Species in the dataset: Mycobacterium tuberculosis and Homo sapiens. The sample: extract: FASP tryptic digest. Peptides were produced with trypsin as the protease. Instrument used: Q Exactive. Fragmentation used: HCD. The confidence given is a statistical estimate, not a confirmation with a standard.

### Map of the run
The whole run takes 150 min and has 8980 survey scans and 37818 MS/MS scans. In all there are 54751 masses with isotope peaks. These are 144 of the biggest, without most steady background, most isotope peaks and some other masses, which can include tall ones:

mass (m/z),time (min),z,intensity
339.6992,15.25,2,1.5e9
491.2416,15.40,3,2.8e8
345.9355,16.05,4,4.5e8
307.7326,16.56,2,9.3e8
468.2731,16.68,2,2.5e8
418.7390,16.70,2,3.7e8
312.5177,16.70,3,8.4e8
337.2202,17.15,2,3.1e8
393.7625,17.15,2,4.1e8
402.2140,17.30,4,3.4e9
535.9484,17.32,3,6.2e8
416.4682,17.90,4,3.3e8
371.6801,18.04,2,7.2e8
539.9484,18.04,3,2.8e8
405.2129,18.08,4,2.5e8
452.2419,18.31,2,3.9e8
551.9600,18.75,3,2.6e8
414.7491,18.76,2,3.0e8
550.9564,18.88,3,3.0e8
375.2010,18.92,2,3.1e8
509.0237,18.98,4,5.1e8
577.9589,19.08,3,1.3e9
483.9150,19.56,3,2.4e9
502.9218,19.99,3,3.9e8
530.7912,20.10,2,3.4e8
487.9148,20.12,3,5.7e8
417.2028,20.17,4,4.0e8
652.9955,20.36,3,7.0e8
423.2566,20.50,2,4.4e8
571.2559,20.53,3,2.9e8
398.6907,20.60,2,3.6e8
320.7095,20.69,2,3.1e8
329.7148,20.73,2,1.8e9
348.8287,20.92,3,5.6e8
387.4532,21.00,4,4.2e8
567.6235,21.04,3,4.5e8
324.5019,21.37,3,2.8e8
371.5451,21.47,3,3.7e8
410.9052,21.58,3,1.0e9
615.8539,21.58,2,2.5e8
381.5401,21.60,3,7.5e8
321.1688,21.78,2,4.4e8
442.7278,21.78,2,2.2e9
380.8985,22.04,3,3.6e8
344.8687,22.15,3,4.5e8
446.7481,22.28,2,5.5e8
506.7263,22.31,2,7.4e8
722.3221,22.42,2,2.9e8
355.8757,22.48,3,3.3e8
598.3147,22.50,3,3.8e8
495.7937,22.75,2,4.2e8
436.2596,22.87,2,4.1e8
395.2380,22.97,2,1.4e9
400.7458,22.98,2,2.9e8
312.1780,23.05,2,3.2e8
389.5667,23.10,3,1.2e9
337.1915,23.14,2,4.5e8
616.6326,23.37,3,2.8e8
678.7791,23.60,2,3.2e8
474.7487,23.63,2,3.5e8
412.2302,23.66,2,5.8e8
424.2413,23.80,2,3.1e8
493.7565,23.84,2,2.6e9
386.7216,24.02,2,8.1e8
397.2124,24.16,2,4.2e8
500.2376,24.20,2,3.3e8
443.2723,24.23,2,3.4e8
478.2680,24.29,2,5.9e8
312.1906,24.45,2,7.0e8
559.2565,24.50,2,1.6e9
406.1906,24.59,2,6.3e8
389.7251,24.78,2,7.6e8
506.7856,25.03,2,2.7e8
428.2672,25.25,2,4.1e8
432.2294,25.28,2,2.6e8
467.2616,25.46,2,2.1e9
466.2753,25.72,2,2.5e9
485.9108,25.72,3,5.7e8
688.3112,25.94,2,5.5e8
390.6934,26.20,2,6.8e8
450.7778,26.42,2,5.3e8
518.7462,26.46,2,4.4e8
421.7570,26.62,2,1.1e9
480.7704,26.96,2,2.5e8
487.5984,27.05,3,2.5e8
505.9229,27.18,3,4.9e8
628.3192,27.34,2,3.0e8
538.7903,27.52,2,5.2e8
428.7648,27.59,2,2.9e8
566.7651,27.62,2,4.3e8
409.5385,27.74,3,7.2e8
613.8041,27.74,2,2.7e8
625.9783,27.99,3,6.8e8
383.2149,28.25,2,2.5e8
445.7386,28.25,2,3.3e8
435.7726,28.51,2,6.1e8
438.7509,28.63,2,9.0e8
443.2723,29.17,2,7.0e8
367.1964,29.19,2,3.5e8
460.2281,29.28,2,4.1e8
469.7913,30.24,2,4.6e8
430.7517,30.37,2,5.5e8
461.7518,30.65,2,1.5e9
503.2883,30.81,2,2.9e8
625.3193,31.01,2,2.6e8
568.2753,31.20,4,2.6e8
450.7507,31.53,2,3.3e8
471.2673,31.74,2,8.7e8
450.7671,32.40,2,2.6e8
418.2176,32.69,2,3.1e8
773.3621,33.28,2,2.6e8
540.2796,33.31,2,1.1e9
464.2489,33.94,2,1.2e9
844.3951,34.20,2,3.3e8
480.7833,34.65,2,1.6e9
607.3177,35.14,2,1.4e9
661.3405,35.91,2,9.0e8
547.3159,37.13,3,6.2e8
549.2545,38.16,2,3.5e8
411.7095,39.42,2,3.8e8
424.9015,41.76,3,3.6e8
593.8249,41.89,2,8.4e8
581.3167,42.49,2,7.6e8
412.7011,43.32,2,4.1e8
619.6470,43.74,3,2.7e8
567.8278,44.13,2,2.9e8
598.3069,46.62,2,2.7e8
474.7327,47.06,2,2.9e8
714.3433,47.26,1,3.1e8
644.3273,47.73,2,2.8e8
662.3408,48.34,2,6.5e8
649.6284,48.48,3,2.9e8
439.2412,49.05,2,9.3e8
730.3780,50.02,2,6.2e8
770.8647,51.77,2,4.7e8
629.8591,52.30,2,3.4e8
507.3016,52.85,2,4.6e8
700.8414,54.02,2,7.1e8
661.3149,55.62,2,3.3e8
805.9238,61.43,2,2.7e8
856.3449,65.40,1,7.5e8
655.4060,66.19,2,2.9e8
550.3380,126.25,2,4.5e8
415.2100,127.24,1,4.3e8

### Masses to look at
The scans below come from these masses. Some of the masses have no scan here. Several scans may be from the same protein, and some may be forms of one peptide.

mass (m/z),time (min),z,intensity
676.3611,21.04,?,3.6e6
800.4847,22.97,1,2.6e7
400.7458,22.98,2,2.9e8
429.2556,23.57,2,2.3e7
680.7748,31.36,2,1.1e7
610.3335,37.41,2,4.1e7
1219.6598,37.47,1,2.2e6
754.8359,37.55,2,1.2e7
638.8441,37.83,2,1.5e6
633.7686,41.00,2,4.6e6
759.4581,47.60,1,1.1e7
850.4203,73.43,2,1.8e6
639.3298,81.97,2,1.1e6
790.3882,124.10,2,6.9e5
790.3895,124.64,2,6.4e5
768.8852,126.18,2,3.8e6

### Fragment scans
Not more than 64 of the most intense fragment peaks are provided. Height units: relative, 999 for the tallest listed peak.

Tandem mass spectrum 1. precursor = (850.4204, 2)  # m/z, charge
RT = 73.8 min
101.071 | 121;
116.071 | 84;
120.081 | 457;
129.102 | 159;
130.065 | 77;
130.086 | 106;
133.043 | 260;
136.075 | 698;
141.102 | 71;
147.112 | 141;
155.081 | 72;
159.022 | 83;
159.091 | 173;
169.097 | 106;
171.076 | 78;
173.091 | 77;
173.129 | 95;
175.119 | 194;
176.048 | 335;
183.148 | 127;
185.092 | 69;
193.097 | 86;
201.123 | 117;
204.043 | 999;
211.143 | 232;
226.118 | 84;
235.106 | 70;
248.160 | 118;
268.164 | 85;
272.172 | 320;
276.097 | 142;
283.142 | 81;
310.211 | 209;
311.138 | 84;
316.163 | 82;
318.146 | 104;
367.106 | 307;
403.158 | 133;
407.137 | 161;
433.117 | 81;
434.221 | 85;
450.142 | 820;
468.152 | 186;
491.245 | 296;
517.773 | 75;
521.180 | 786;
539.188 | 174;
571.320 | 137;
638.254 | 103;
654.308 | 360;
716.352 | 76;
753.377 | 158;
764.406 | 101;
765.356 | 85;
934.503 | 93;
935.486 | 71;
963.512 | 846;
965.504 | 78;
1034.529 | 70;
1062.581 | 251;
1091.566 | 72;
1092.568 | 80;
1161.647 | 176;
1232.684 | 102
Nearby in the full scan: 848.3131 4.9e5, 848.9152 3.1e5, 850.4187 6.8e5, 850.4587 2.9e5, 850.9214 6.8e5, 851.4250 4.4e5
Proposed peptide: (carb)-C(cam)YTAVVPLVYGGETK (90%)
Source protein: Immunoglobulin J chain (JCHAIN, P01591)
Marked peaks:
y1-H2O	129.102
y1-NH3	130.086
immonium C(cam)	133.043
immonium Y	136.075
y1	147.112
internal-TA-H2O	155.081
internal-TA	173.091
a1	176.048
internal-PL-CO	183.148
b1	204.043
internal-PL	211.143
y2	248.160
internal-VPL	310.211
b2	367.106
y4	434.221
b3-H2O	450.142
b3	468.152
y5	491.245
b4-H2O	521.180
b4	539.188
b5	638.254
y6	654.308
y7	753.377
y9	963.512
y10	1062.581
y11	1161.647
y12	1232.684

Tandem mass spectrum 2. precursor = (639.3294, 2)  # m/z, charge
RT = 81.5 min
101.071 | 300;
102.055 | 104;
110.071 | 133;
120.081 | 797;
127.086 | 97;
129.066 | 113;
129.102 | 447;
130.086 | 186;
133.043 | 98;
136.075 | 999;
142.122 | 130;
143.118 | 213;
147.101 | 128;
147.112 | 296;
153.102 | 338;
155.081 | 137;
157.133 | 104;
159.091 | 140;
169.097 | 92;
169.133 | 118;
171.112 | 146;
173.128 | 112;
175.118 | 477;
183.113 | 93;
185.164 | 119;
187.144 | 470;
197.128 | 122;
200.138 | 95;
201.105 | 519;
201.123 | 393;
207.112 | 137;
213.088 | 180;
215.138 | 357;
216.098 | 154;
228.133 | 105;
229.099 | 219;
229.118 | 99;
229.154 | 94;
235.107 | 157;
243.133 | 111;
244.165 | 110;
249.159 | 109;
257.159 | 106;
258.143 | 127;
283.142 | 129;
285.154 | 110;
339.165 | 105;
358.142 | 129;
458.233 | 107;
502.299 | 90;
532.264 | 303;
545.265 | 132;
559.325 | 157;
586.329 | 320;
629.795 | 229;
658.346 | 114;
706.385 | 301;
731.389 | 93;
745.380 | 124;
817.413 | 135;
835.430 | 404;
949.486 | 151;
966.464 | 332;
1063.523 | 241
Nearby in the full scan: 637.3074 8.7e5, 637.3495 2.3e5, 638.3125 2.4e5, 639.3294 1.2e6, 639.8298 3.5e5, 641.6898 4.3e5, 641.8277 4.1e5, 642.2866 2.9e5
Proposed peptide: LTPMEFGNLQK (99%)
Source protein: Mucin-5AC (MUC5AC, P98088)
Marked peaks:
immonium Q	101.071
immonium E	102.055
immonium F	120.081
y1-H2O	129.102
y1-NH3	130.086
y1	147.112
a2	187.144
b2-H2O	197.128
b2	215.138
y2-H2O	257.159
y2-NH3	258.143
internal-GNL	285.154
internal-PME	358.142
y4	502.299
y9 2+	532.264
y5	559.325
y6	706.385
y7-H2O	817.413
y7	835.430
y8	966.464
y9	1063.523

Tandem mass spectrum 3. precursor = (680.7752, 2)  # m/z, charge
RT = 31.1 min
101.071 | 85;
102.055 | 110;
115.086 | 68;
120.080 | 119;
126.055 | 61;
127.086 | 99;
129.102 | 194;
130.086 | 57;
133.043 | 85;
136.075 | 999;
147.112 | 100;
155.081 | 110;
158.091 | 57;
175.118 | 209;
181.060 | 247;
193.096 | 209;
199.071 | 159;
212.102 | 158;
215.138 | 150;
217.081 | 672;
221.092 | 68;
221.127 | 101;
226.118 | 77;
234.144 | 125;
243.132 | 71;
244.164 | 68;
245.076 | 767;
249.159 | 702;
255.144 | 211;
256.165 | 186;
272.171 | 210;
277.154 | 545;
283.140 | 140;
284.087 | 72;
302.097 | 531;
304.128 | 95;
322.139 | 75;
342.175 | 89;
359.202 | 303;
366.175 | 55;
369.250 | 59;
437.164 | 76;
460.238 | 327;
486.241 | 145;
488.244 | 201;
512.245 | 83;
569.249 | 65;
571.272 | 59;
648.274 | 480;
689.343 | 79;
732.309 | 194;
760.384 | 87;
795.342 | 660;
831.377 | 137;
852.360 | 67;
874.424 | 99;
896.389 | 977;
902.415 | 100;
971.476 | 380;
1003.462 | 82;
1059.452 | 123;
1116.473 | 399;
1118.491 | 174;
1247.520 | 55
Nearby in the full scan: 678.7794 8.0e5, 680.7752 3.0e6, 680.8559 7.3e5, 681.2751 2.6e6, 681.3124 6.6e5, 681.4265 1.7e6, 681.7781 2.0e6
Proposed peptide: DEGYTFC(cam)ESPR (99%)
Source protein: Mucin-5AC (MUC5AC, P98088)
Marked peaks:
immonium E	102.055
immonium F	120.080
immonium C(cam)	133.043
immonium Y	136.075
y1-NH3	158.091
y1	175.118
internal-GY-CO	193.096
a2	217.081
internal-GY	221.092
b2	245.076
y2-NH3	255.144
y2	272.171
b3-H2O	284.087
b3	302.097
internal-GYT-H2O	304.128
internal-GYT	322.139
y3-NH3	342.175
y3	359.202
y4	488.244
y5	648.274
y6	795.342
y7	896.389
y8	1059.452
y9	1116.473

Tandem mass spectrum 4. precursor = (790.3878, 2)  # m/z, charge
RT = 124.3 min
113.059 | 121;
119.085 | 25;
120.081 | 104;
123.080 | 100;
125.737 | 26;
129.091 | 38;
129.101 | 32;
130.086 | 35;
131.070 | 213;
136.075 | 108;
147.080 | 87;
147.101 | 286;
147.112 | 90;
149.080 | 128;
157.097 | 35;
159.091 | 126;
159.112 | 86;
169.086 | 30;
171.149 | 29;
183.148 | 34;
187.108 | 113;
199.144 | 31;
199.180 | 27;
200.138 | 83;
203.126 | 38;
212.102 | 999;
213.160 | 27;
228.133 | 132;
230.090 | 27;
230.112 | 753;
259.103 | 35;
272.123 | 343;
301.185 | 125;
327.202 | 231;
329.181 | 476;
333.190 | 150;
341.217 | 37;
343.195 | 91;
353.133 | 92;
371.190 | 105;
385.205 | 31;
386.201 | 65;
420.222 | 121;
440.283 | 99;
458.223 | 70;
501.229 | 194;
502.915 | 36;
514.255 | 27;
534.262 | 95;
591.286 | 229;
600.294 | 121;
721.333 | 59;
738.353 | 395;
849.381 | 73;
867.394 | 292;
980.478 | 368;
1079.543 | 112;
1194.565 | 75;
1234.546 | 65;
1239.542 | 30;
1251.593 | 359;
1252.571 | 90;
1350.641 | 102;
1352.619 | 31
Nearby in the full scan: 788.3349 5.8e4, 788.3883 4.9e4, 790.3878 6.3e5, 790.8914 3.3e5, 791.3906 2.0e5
Proposed peptide: (carb)-SVVGDVLEFGNSWK (90%)
Source protein: Mucin-5AC (MUC5AC, P98088)
Marked peaks:
immonium F	120.081
y1-H2O	129.101
y1-NH3	130.086
y1	147.112
internal-VG	157.097
immonium W	159.091
internal-VV-CO	171.149
internal-VV	199.144
b2-H2O	212.102
internal-VL	213.160
b2	230.112
internal-GNS	259.103
internal-VGD	272.123
a3	301.185
b3	329.181
y2	333.190
internal-VVGD	371.190
internal-GDVL	385.205
b4	386.201
y3	420.222
b5	501.229
y4	534.262
y5	591.286
b6	600.294
y6-NH3	721.333
y6	738.353
y7-H2O	849.381
y7	867.394
y8	980.478
y9	1079.543
y10	1194.565
y11	1251.593

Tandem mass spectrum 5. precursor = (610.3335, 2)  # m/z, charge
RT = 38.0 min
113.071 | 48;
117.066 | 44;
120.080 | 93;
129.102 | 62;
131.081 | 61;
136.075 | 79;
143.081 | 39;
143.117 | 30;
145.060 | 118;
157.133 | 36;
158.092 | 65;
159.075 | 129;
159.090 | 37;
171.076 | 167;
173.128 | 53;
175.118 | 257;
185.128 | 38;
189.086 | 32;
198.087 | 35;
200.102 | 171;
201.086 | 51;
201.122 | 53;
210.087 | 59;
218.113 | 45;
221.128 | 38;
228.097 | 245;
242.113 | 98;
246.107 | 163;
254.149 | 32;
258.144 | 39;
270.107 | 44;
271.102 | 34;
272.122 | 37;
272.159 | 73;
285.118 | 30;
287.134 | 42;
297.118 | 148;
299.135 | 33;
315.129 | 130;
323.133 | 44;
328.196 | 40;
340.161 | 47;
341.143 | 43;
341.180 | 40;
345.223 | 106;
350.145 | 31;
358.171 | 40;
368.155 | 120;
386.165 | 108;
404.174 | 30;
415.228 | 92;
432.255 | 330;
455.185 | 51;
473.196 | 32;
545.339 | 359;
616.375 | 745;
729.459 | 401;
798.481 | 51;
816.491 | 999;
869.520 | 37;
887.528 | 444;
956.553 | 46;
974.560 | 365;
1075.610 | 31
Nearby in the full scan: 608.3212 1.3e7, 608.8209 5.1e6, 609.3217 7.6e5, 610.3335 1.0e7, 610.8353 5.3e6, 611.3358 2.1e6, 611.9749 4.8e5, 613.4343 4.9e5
Proposed peptide: SGTSASLAISGLR (99%)
Source protein: Immunoglobulin lambda variable 1-47 (IGLV1-47, P01700)
Marked peaks:
a2	117.066
internal-GT-CO	131.081
b2	145.060
internal-LA-CO	157.133
y1-NH3	158.092
internal-GT	159.075
internal-TS-H2O	171.076
internal-SL-CO	173.128
y1	175.118
internal-LA	185.128
internal-TS	189.086
internal-SL	201.122
a3	218.113
b3-H2O	228.097
b3	246.107
internal-ASL-H2O	254.149
internal-ISG	258.144
internal-ASL	272.159
b4-H2O	315.129
y3-NH3	328.196
y3	345.223
b5-H2O	386.165
b5	404.174
y4-NH3	415.228
y4	432.255
b6-H2O	473.196
y5	545.339
y6	616.375
y7	729.459
y8-H2O	798.481
y8	816.491
y9-H2O	869.520
y9	887.528
y10-H2O	956.553
y10	974.560
y11	1075.610

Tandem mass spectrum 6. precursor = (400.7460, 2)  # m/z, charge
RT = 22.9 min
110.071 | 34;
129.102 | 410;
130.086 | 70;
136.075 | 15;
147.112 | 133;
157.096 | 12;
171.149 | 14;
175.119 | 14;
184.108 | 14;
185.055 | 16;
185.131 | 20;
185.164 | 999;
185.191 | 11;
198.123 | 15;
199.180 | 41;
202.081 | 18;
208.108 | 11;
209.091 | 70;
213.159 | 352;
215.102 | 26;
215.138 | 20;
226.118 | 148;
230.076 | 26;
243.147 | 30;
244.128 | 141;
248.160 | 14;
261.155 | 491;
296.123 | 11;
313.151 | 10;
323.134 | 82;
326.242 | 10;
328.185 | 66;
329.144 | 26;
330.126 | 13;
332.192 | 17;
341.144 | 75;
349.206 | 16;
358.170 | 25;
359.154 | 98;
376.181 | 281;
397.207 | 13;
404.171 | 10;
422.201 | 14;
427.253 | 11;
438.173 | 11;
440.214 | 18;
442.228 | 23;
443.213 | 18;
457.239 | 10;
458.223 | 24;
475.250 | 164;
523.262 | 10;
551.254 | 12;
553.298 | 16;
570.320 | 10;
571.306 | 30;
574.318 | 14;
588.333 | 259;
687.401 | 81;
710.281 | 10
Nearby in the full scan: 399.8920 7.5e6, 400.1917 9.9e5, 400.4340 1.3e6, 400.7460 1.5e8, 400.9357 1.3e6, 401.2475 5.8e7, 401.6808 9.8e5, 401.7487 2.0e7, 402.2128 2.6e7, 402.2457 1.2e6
Proposed peptide: IVLVDNK (99%)
Source protein: Immunoglobulin J chain (JCHAIN, P01591)
Marked peaks:
y1-H2O	129.102
y1-NH3	130.086
y1	147.112
a2	185.164
internal-DN-CO	202.081
b2	213.159
internal-VD	215.102
internal-DN	230.076
y2-NH3	244.128
y2	261.155
b3	326.242
internal-LVD	328.185
internal-VDN	329.144
y3-H2O	358.170
y3-NH3	359.154
y3	376.181
internal-VLVD	427.253
internal-LVDN	442.228
y4-H2O	457.239
y4-NH3	458.223
y4	475.250
y5-H2O	570.320
y5-NH3	571.306
y5	588.333
y6	687.401

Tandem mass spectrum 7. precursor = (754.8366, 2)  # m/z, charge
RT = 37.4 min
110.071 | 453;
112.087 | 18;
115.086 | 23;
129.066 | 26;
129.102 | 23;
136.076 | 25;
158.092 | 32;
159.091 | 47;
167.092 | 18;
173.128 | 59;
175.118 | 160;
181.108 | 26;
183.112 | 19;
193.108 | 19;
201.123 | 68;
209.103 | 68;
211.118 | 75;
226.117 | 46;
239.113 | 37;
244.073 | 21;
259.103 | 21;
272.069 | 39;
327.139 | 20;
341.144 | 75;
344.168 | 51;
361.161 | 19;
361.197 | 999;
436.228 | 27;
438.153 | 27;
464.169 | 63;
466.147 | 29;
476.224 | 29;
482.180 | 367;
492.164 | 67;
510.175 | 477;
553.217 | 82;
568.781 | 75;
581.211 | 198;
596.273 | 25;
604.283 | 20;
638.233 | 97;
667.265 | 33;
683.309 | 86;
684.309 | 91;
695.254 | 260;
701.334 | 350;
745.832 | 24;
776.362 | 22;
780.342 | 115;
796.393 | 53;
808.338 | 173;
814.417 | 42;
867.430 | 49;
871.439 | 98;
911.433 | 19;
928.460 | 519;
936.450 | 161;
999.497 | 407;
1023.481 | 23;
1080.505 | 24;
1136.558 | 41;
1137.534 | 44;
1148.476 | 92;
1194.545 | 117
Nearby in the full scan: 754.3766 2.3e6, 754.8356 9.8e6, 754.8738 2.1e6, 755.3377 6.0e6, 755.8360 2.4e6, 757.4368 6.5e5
Proposed peptide: (pyro)-QC(cam)THAGGLPQDWR (99%)
Source protein: Mucin-5AC (MUC5AC, P98088)
Marked peaks:
immonium H	110.071
immonium R-NH3	112.087
internal-AG	129.066
y1-NH3	158.092
immonium W	159.091
y1	175.118
internal-HA-CO	181.108
internal-HA	209.103
internal-TH-CO	211.118
internal-PQ	226.117
internal-TH	239.113
a2	244.073
b2	272.069
internal-PQD	341.144
y2-NH3	344.168
y2	361.197
y7 2+	436.228
y3	476.224
a4	482.180
b4-H2O	492.164
b4	510.175
a5	553.217
y10 2+	568.781
b5	581.211
y4	604.283
b6	638.233
y5-NH3	684.309
b7	695.254
y5	701.334
p-H2O 2+	745.832
a8	780.342
b8	808.338
y6	814.417
y7	871.439
y8-NH3	911.433
y8	928.460
y9	999.497
y10	1136.558
b11	1148.476

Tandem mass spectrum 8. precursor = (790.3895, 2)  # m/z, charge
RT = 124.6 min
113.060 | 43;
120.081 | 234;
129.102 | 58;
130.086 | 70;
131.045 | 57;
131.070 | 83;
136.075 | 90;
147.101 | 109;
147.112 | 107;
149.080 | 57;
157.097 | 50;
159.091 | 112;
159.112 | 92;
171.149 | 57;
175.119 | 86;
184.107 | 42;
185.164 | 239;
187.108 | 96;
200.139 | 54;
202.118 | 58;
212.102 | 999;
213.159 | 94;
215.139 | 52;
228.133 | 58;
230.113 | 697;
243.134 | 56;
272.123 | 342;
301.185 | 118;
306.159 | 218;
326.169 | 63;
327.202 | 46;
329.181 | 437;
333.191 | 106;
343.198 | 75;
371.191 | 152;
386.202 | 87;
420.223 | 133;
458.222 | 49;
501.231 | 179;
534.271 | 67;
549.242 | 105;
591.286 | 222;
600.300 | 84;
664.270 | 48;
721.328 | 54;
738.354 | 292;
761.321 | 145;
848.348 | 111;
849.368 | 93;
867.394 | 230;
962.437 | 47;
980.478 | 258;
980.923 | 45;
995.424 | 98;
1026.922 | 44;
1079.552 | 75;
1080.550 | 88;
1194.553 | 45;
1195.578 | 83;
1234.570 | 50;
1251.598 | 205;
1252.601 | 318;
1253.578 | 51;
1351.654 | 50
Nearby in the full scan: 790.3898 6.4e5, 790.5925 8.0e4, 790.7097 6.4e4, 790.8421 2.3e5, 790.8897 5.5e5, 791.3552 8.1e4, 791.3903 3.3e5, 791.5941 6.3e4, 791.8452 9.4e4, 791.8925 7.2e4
Same precursor as scan 4 and at about the same time. Recurring here: scan 4's y3, y4, y5, y6, y7, y8, y9 and y11.
Proposed peptide: (carb)-SVVGDVLEFGNSWK (90%)
Source protein: Mucin-5AC (MUC5AC, P98088)
Marked peaks:
immonium F	120.081
y1-H2O	129.102
y1-NH3	130.086
b1	131.045
y1	147.112
internal-VG	157.097
immonium W	159.091
internal-VL-CO	185.164
a2	202.118
b2-H2O	212.102
internal-VL	213.159
internal-LE-CO	215.139
b2	230.113
internal-LE	243.134
internal-VGD	272.123
a3	301.185
b3	329.181
y2	333.191
internal-VVGD	371.191
b4	386.202
y3	420.223
b5	501.231
y4	534.271
y5	591.286
b6	600.300
y6-NH3	721.328
y6	738.354
y7	867.394
y8	980.478
y9	1079.552
y9 isotope	1080.550
y11-NH3	1234.570
y11	1251.598

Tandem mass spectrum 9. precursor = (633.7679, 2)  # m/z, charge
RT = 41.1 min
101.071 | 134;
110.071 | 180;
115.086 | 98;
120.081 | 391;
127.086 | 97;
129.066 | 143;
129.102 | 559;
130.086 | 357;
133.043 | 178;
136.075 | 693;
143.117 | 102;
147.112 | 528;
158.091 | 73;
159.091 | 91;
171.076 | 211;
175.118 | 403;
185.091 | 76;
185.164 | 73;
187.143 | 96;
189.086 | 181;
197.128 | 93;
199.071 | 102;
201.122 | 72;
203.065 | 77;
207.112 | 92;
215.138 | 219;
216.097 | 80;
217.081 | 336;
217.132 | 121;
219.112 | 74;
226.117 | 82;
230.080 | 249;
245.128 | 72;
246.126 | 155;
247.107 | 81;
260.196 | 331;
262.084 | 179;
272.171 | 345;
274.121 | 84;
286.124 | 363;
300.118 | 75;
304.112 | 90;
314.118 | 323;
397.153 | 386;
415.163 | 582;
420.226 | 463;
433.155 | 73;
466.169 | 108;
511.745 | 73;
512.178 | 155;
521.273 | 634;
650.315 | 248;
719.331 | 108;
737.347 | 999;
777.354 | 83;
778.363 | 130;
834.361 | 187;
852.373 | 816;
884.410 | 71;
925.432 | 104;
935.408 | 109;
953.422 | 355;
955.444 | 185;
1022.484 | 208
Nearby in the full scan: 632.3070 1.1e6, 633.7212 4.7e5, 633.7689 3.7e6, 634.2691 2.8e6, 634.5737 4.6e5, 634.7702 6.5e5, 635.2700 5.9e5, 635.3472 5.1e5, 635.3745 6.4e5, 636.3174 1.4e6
Proposed peptide: C(pyrocam)GLTDSETC(cam)LK (70%); or something else (30%)
Source protein: Mucin-5AC (MUC5AC, P98088), if the peptide is right
Marked peaks:
y1-H2O	129.102
y1-NH3	130.086
immonium C(cam)	133.043
y1	147.112
internal-LT-CO	187.143
internal-TD-CO	189.086
internal-LT-H2O	197.128
internal-TD-H2O	199.071
internal-DS	203.065
internal-LT	215.138
internal-TD	217.081
internal-C(cam)L-CO	246.126
y2	260.196
internal-TC(cam)	262.084
internal-C(cam)L	274.121
a3	286.124
internal-TDS	304.112
b3	314.118
b4-H2O	397.153
b4	415.163
y3	420.226
internal-TDSE	433.155
b5-H2O	512.178
y4	521.273
y5	650.315
y6-H2O	719.331
y6	737.347
y7-H2O	834.361
y7	852.373
y8-H2O	935.408
y8	953.422

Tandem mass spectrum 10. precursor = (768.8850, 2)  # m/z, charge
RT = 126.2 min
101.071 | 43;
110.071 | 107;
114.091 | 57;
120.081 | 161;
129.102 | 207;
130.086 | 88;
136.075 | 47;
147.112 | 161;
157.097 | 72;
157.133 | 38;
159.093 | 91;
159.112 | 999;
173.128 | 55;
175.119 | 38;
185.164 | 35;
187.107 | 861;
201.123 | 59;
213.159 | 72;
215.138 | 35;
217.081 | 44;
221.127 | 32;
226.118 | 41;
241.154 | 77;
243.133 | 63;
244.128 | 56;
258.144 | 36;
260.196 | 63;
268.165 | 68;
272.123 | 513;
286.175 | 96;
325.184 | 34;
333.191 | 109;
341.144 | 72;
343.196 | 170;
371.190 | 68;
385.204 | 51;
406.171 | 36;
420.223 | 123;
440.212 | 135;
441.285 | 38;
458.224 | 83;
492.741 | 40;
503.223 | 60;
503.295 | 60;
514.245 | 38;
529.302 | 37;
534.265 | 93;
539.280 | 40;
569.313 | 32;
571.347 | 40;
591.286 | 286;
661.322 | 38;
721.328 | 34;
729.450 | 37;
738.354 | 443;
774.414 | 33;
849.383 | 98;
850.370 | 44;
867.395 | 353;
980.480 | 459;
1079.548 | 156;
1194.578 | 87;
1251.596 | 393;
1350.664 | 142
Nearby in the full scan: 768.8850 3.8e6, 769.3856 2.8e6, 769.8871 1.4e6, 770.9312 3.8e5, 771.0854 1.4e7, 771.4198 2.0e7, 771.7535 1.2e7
Compared with scan 4, this peptide measures about 43.01 Da lighter. Shared peaks include that scan's y4, y5, y6, y7, y8, y9, y10 and y11. Shifted by that mass: scan 4's b2 to 187.107, b3 to 286.175, b4 to 343.196, b5 to 458.224.
Proposed peptide: SVVGDVLEFGNSWK (99%)
Source protein: Mucin-5AC (MUC5AC, P98088)
Marked peaks:
immonium F	120.081
y1-H2O	129.102
y1-NH3	130.086
y1	147.112
internal-VG	157.097
immonium W	159.093
a2	159.112
internal-VL-CO	185.164
b2	187.107
internal-VL	213.159
internal-LE-CO	215.138
internal-LE	243.133
b3-H2O	268.165
internal-VGD	272.123
b3	286.175
b4-H2O	325.184
y2	333.191
b4	343.196
internal-VVGD	371.190
internal-GDVL	385.204
internal-FGNS	406.171
y3	420.223
b5-H2O	440.212
b5	458.224
y4	534.265
b6-H2O	539.280
y5	591.286
y6-NH3	721.328
y6	738.354
y7-H2O	849.383
y7-NH3	850.370
y7	867.395
y8	980.480
y9	1079.548
y10	1194.578
y11	1251.596
y12	1350.664

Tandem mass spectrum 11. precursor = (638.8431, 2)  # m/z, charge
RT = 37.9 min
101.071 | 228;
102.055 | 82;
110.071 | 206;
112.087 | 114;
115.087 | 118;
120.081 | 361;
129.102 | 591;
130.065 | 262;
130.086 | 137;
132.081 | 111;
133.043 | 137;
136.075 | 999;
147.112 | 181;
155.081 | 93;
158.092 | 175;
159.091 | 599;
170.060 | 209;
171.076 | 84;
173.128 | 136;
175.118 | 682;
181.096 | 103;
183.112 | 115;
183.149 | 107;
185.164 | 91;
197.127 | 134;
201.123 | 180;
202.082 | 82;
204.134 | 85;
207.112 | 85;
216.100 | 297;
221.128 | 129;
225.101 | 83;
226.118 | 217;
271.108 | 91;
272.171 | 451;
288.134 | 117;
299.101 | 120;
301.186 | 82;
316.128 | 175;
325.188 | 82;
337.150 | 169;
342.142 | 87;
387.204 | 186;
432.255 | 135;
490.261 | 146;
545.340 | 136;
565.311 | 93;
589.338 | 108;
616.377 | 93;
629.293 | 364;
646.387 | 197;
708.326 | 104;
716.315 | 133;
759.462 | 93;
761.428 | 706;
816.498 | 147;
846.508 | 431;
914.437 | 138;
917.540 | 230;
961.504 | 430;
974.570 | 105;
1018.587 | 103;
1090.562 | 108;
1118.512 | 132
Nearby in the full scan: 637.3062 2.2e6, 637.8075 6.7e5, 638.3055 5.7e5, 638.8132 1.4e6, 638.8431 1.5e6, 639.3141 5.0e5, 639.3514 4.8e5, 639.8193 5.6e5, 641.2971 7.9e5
Proposed peptide: (cam)-SGTSASLAISGLR (35%); or something else (65%)
Source protein: Immunoglobulin lambda variable 1-47 (IGLV1-47, P01700), if the peptide is right
Marked peaks:
immonium R-NH3	112.087
y1-NH3	158.092
y1	175.118
b2	202.082
y4	432.255
y5	545.340
y6	616.377
y8	816.498
y10	974.570

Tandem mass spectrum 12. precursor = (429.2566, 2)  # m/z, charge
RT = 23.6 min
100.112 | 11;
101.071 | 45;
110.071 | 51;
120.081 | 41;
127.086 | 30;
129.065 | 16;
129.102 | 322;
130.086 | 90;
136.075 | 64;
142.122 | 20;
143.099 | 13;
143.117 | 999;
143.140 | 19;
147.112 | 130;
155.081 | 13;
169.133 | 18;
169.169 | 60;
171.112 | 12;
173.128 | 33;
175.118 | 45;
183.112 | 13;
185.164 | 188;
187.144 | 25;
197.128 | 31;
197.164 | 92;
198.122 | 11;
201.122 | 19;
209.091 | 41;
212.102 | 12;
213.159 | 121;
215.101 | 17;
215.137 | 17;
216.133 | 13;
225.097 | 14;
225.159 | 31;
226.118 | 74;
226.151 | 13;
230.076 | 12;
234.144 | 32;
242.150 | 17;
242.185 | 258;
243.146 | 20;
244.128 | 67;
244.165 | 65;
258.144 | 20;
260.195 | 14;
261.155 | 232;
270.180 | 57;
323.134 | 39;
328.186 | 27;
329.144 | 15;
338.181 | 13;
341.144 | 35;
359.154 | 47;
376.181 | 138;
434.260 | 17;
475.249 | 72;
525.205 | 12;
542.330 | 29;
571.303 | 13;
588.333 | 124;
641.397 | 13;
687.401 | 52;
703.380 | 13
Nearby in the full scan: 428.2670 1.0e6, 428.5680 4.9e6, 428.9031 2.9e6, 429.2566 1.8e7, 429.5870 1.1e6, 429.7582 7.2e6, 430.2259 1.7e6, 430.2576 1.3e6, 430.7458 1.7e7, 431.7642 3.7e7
Compared with scan 6, the neutral mass is about 57.02 Da heavier. Recurring here: that scan's y1, y2, y3, y4, y5 and y6. Shifted by that mass: that scan's b2 to 270.180.
Proposed peptide: (cam)-IVLVDNK (90%)
Source protein: Immunoglobulin J chain (JCHAIN, P01591)
Marked peaks:
y1-H2O	129.102
y1-NH3	130.086
a1	143.117
y1	147.112
b1	171.112
internal-VL-CO	185.164
internal-VL	213.159
internal-VD	215.101
internal-DN	230.076
a2	242.185
y2-H2O	243.146
y2-NH3	244.128
y2	261.155
b2	270.180
internal-LVD	328.186
internal-VDN	329.144
y3-NH3	359.154
y3	376.181
y4	475.249
y5-NH3	571.303
y5	588.333
y6	687.401

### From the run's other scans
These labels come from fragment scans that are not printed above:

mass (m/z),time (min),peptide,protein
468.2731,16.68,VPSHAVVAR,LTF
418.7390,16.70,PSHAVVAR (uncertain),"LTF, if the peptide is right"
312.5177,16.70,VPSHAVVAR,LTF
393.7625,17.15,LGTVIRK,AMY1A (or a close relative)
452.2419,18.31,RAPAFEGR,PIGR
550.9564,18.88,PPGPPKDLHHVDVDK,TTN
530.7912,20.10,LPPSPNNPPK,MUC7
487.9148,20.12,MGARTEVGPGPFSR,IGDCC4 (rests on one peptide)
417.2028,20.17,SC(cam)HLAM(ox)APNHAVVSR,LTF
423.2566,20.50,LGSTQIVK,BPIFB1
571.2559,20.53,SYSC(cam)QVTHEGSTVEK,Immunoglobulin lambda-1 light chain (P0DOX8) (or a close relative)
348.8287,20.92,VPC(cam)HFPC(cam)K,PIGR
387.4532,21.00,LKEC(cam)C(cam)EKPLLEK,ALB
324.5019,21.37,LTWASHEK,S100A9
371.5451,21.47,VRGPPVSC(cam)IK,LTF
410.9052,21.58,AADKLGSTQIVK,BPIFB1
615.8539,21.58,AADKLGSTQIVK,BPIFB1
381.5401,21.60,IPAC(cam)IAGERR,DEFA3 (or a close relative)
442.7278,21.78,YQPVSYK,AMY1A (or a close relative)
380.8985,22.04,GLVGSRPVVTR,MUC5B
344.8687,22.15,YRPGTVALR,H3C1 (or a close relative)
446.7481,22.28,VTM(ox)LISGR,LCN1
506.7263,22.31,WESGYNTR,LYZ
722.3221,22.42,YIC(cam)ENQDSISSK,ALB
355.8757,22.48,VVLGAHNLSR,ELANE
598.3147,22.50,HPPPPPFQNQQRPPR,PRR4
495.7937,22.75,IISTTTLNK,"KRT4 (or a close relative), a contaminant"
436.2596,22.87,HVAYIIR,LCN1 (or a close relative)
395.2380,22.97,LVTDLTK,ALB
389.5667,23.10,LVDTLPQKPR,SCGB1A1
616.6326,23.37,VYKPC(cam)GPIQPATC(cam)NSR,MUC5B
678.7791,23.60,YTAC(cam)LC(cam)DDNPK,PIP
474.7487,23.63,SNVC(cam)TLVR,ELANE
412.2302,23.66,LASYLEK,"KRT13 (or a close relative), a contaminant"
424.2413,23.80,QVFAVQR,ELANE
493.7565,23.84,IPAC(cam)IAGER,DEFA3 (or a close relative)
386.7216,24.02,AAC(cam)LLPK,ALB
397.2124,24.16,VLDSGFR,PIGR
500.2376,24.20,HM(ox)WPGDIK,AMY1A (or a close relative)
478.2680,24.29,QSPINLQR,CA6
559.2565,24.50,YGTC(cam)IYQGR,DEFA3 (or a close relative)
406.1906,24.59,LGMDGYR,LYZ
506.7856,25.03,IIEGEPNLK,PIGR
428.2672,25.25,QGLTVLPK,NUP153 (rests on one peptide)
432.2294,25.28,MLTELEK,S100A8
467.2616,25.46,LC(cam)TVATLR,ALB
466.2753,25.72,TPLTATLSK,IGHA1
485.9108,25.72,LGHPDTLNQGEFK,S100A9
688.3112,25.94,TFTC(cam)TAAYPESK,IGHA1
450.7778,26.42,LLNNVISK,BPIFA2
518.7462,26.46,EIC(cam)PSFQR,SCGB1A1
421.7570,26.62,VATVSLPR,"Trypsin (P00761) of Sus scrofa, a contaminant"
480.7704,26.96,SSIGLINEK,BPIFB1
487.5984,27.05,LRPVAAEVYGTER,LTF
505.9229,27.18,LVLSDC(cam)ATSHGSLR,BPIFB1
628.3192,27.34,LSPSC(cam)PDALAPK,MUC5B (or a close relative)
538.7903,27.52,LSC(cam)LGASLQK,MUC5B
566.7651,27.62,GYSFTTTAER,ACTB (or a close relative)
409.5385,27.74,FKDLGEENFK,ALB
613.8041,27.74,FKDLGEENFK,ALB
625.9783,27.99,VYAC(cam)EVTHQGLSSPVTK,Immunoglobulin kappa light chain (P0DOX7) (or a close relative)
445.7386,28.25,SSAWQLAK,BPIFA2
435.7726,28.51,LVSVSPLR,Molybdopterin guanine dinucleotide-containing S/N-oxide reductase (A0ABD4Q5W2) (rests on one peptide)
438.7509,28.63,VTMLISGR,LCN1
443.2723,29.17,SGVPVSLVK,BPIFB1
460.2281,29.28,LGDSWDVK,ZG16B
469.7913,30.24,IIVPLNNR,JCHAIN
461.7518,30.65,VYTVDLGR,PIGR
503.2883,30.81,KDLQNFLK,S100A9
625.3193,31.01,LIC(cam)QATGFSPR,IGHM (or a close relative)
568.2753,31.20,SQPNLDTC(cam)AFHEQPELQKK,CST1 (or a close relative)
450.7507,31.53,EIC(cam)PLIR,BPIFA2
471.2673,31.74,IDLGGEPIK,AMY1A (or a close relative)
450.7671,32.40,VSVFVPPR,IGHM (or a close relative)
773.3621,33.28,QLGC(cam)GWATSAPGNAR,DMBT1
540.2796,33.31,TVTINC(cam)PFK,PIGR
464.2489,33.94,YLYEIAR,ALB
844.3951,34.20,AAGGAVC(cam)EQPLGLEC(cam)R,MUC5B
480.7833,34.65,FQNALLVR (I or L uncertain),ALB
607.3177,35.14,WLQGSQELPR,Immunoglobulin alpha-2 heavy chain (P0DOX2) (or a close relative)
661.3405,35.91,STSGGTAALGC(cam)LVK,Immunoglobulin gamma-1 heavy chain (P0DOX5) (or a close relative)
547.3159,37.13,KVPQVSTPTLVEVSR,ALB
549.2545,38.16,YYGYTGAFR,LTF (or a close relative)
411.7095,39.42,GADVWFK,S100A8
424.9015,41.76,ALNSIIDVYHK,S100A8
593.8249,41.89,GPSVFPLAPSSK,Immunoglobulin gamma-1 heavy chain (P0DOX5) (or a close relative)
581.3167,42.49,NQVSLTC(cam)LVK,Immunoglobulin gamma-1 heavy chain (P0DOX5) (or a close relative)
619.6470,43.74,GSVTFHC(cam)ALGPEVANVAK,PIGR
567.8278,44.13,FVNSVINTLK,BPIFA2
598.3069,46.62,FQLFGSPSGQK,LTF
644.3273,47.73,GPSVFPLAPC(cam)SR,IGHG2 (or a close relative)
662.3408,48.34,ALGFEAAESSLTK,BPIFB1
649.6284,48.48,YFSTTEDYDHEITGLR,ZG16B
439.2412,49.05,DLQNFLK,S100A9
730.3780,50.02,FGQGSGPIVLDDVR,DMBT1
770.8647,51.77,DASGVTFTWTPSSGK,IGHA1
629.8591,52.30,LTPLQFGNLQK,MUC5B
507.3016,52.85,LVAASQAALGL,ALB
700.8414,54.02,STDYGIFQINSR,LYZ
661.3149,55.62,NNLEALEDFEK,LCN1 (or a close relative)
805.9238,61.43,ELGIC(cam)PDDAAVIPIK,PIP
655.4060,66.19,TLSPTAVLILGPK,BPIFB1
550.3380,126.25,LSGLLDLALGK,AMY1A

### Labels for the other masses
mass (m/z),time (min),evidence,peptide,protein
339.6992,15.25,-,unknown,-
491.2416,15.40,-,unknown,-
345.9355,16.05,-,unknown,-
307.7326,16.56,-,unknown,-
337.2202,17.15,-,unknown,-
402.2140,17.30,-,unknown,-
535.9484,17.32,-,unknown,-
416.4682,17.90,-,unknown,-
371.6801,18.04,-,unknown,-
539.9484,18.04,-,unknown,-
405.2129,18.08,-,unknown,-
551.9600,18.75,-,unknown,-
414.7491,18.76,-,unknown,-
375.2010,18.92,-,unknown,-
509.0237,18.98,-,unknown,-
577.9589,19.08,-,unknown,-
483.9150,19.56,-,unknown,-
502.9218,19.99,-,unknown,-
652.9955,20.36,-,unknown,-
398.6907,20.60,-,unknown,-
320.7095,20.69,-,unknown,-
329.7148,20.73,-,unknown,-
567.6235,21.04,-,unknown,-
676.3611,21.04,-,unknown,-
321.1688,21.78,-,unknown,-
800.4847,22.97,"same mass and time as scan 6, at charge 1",IVLVDNK,JCHAIN
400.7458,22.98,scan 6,IVLVDNK,JCHAIN
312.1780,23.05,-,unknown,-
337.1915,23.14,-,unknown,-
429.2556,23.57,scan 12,(cam)-IVLVDNK,JCHAIN
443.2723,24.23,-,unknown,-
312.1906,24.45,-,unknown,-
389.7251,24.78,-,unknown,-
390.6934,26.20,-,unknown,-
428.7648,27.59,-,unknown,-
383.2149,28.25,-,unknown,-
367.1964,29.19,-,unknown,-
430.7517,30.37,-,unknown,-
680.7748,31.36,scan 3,DEGYTFC(cam)ESPR,MUC5AC
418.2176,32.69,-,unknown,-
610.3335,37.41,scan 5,SGTSASLAISGLR,IGLV1-47
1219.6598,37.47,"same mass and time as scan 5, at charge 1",SGTSASLAISGLR,IGLV1-47
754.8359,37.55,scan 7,(pyro)-QC(cam)THAGGLPQDWR,MUC5AC
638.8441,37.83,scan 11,(cam)-SGTSASLAISGLR (only a guess),"IGLV1-47, if the peptide is right"
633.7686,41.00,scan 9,C(pyrocam)GLTDSETC(cam)LK (uncertain),"MUC5AC, if the peptide is right"
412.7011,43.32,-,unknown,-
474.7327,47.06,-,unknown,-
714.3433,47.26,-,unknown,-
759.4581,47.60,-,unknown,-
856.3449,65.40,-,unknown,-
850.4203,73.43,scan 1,(carb)-C(cam)YTAVVPLVYGGETK,JCHAIN
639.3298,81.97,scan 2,LTPMEFGNLQK,MUC5AC
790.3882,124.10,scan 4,(carb)-SVVGDVLEFGNSWK,MUC5AC
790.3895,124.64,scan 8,(carb)-SVVGDVLEFGNSWK,MUC5AC
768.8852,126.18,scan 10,SVVGDVLEFGNSWK,MUC5AC
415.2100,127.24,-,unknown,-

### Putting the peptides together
- Scans 1, 6 and 12: 2 peptides of Immunoglobulin J chain (JCHAIN, P01591). These scans cover residues 28-34 and 131-145 of its 159 residues.
- Scans 2, 3, 4, 7, 8 and 10: 4 peptides of Mucin-5AC (MUC5AC, P98088). These scans cover residues 230-240, 317-329, 1053-1066 and 1610-1620 of its 5654 residues. Scan 9 may belong here too.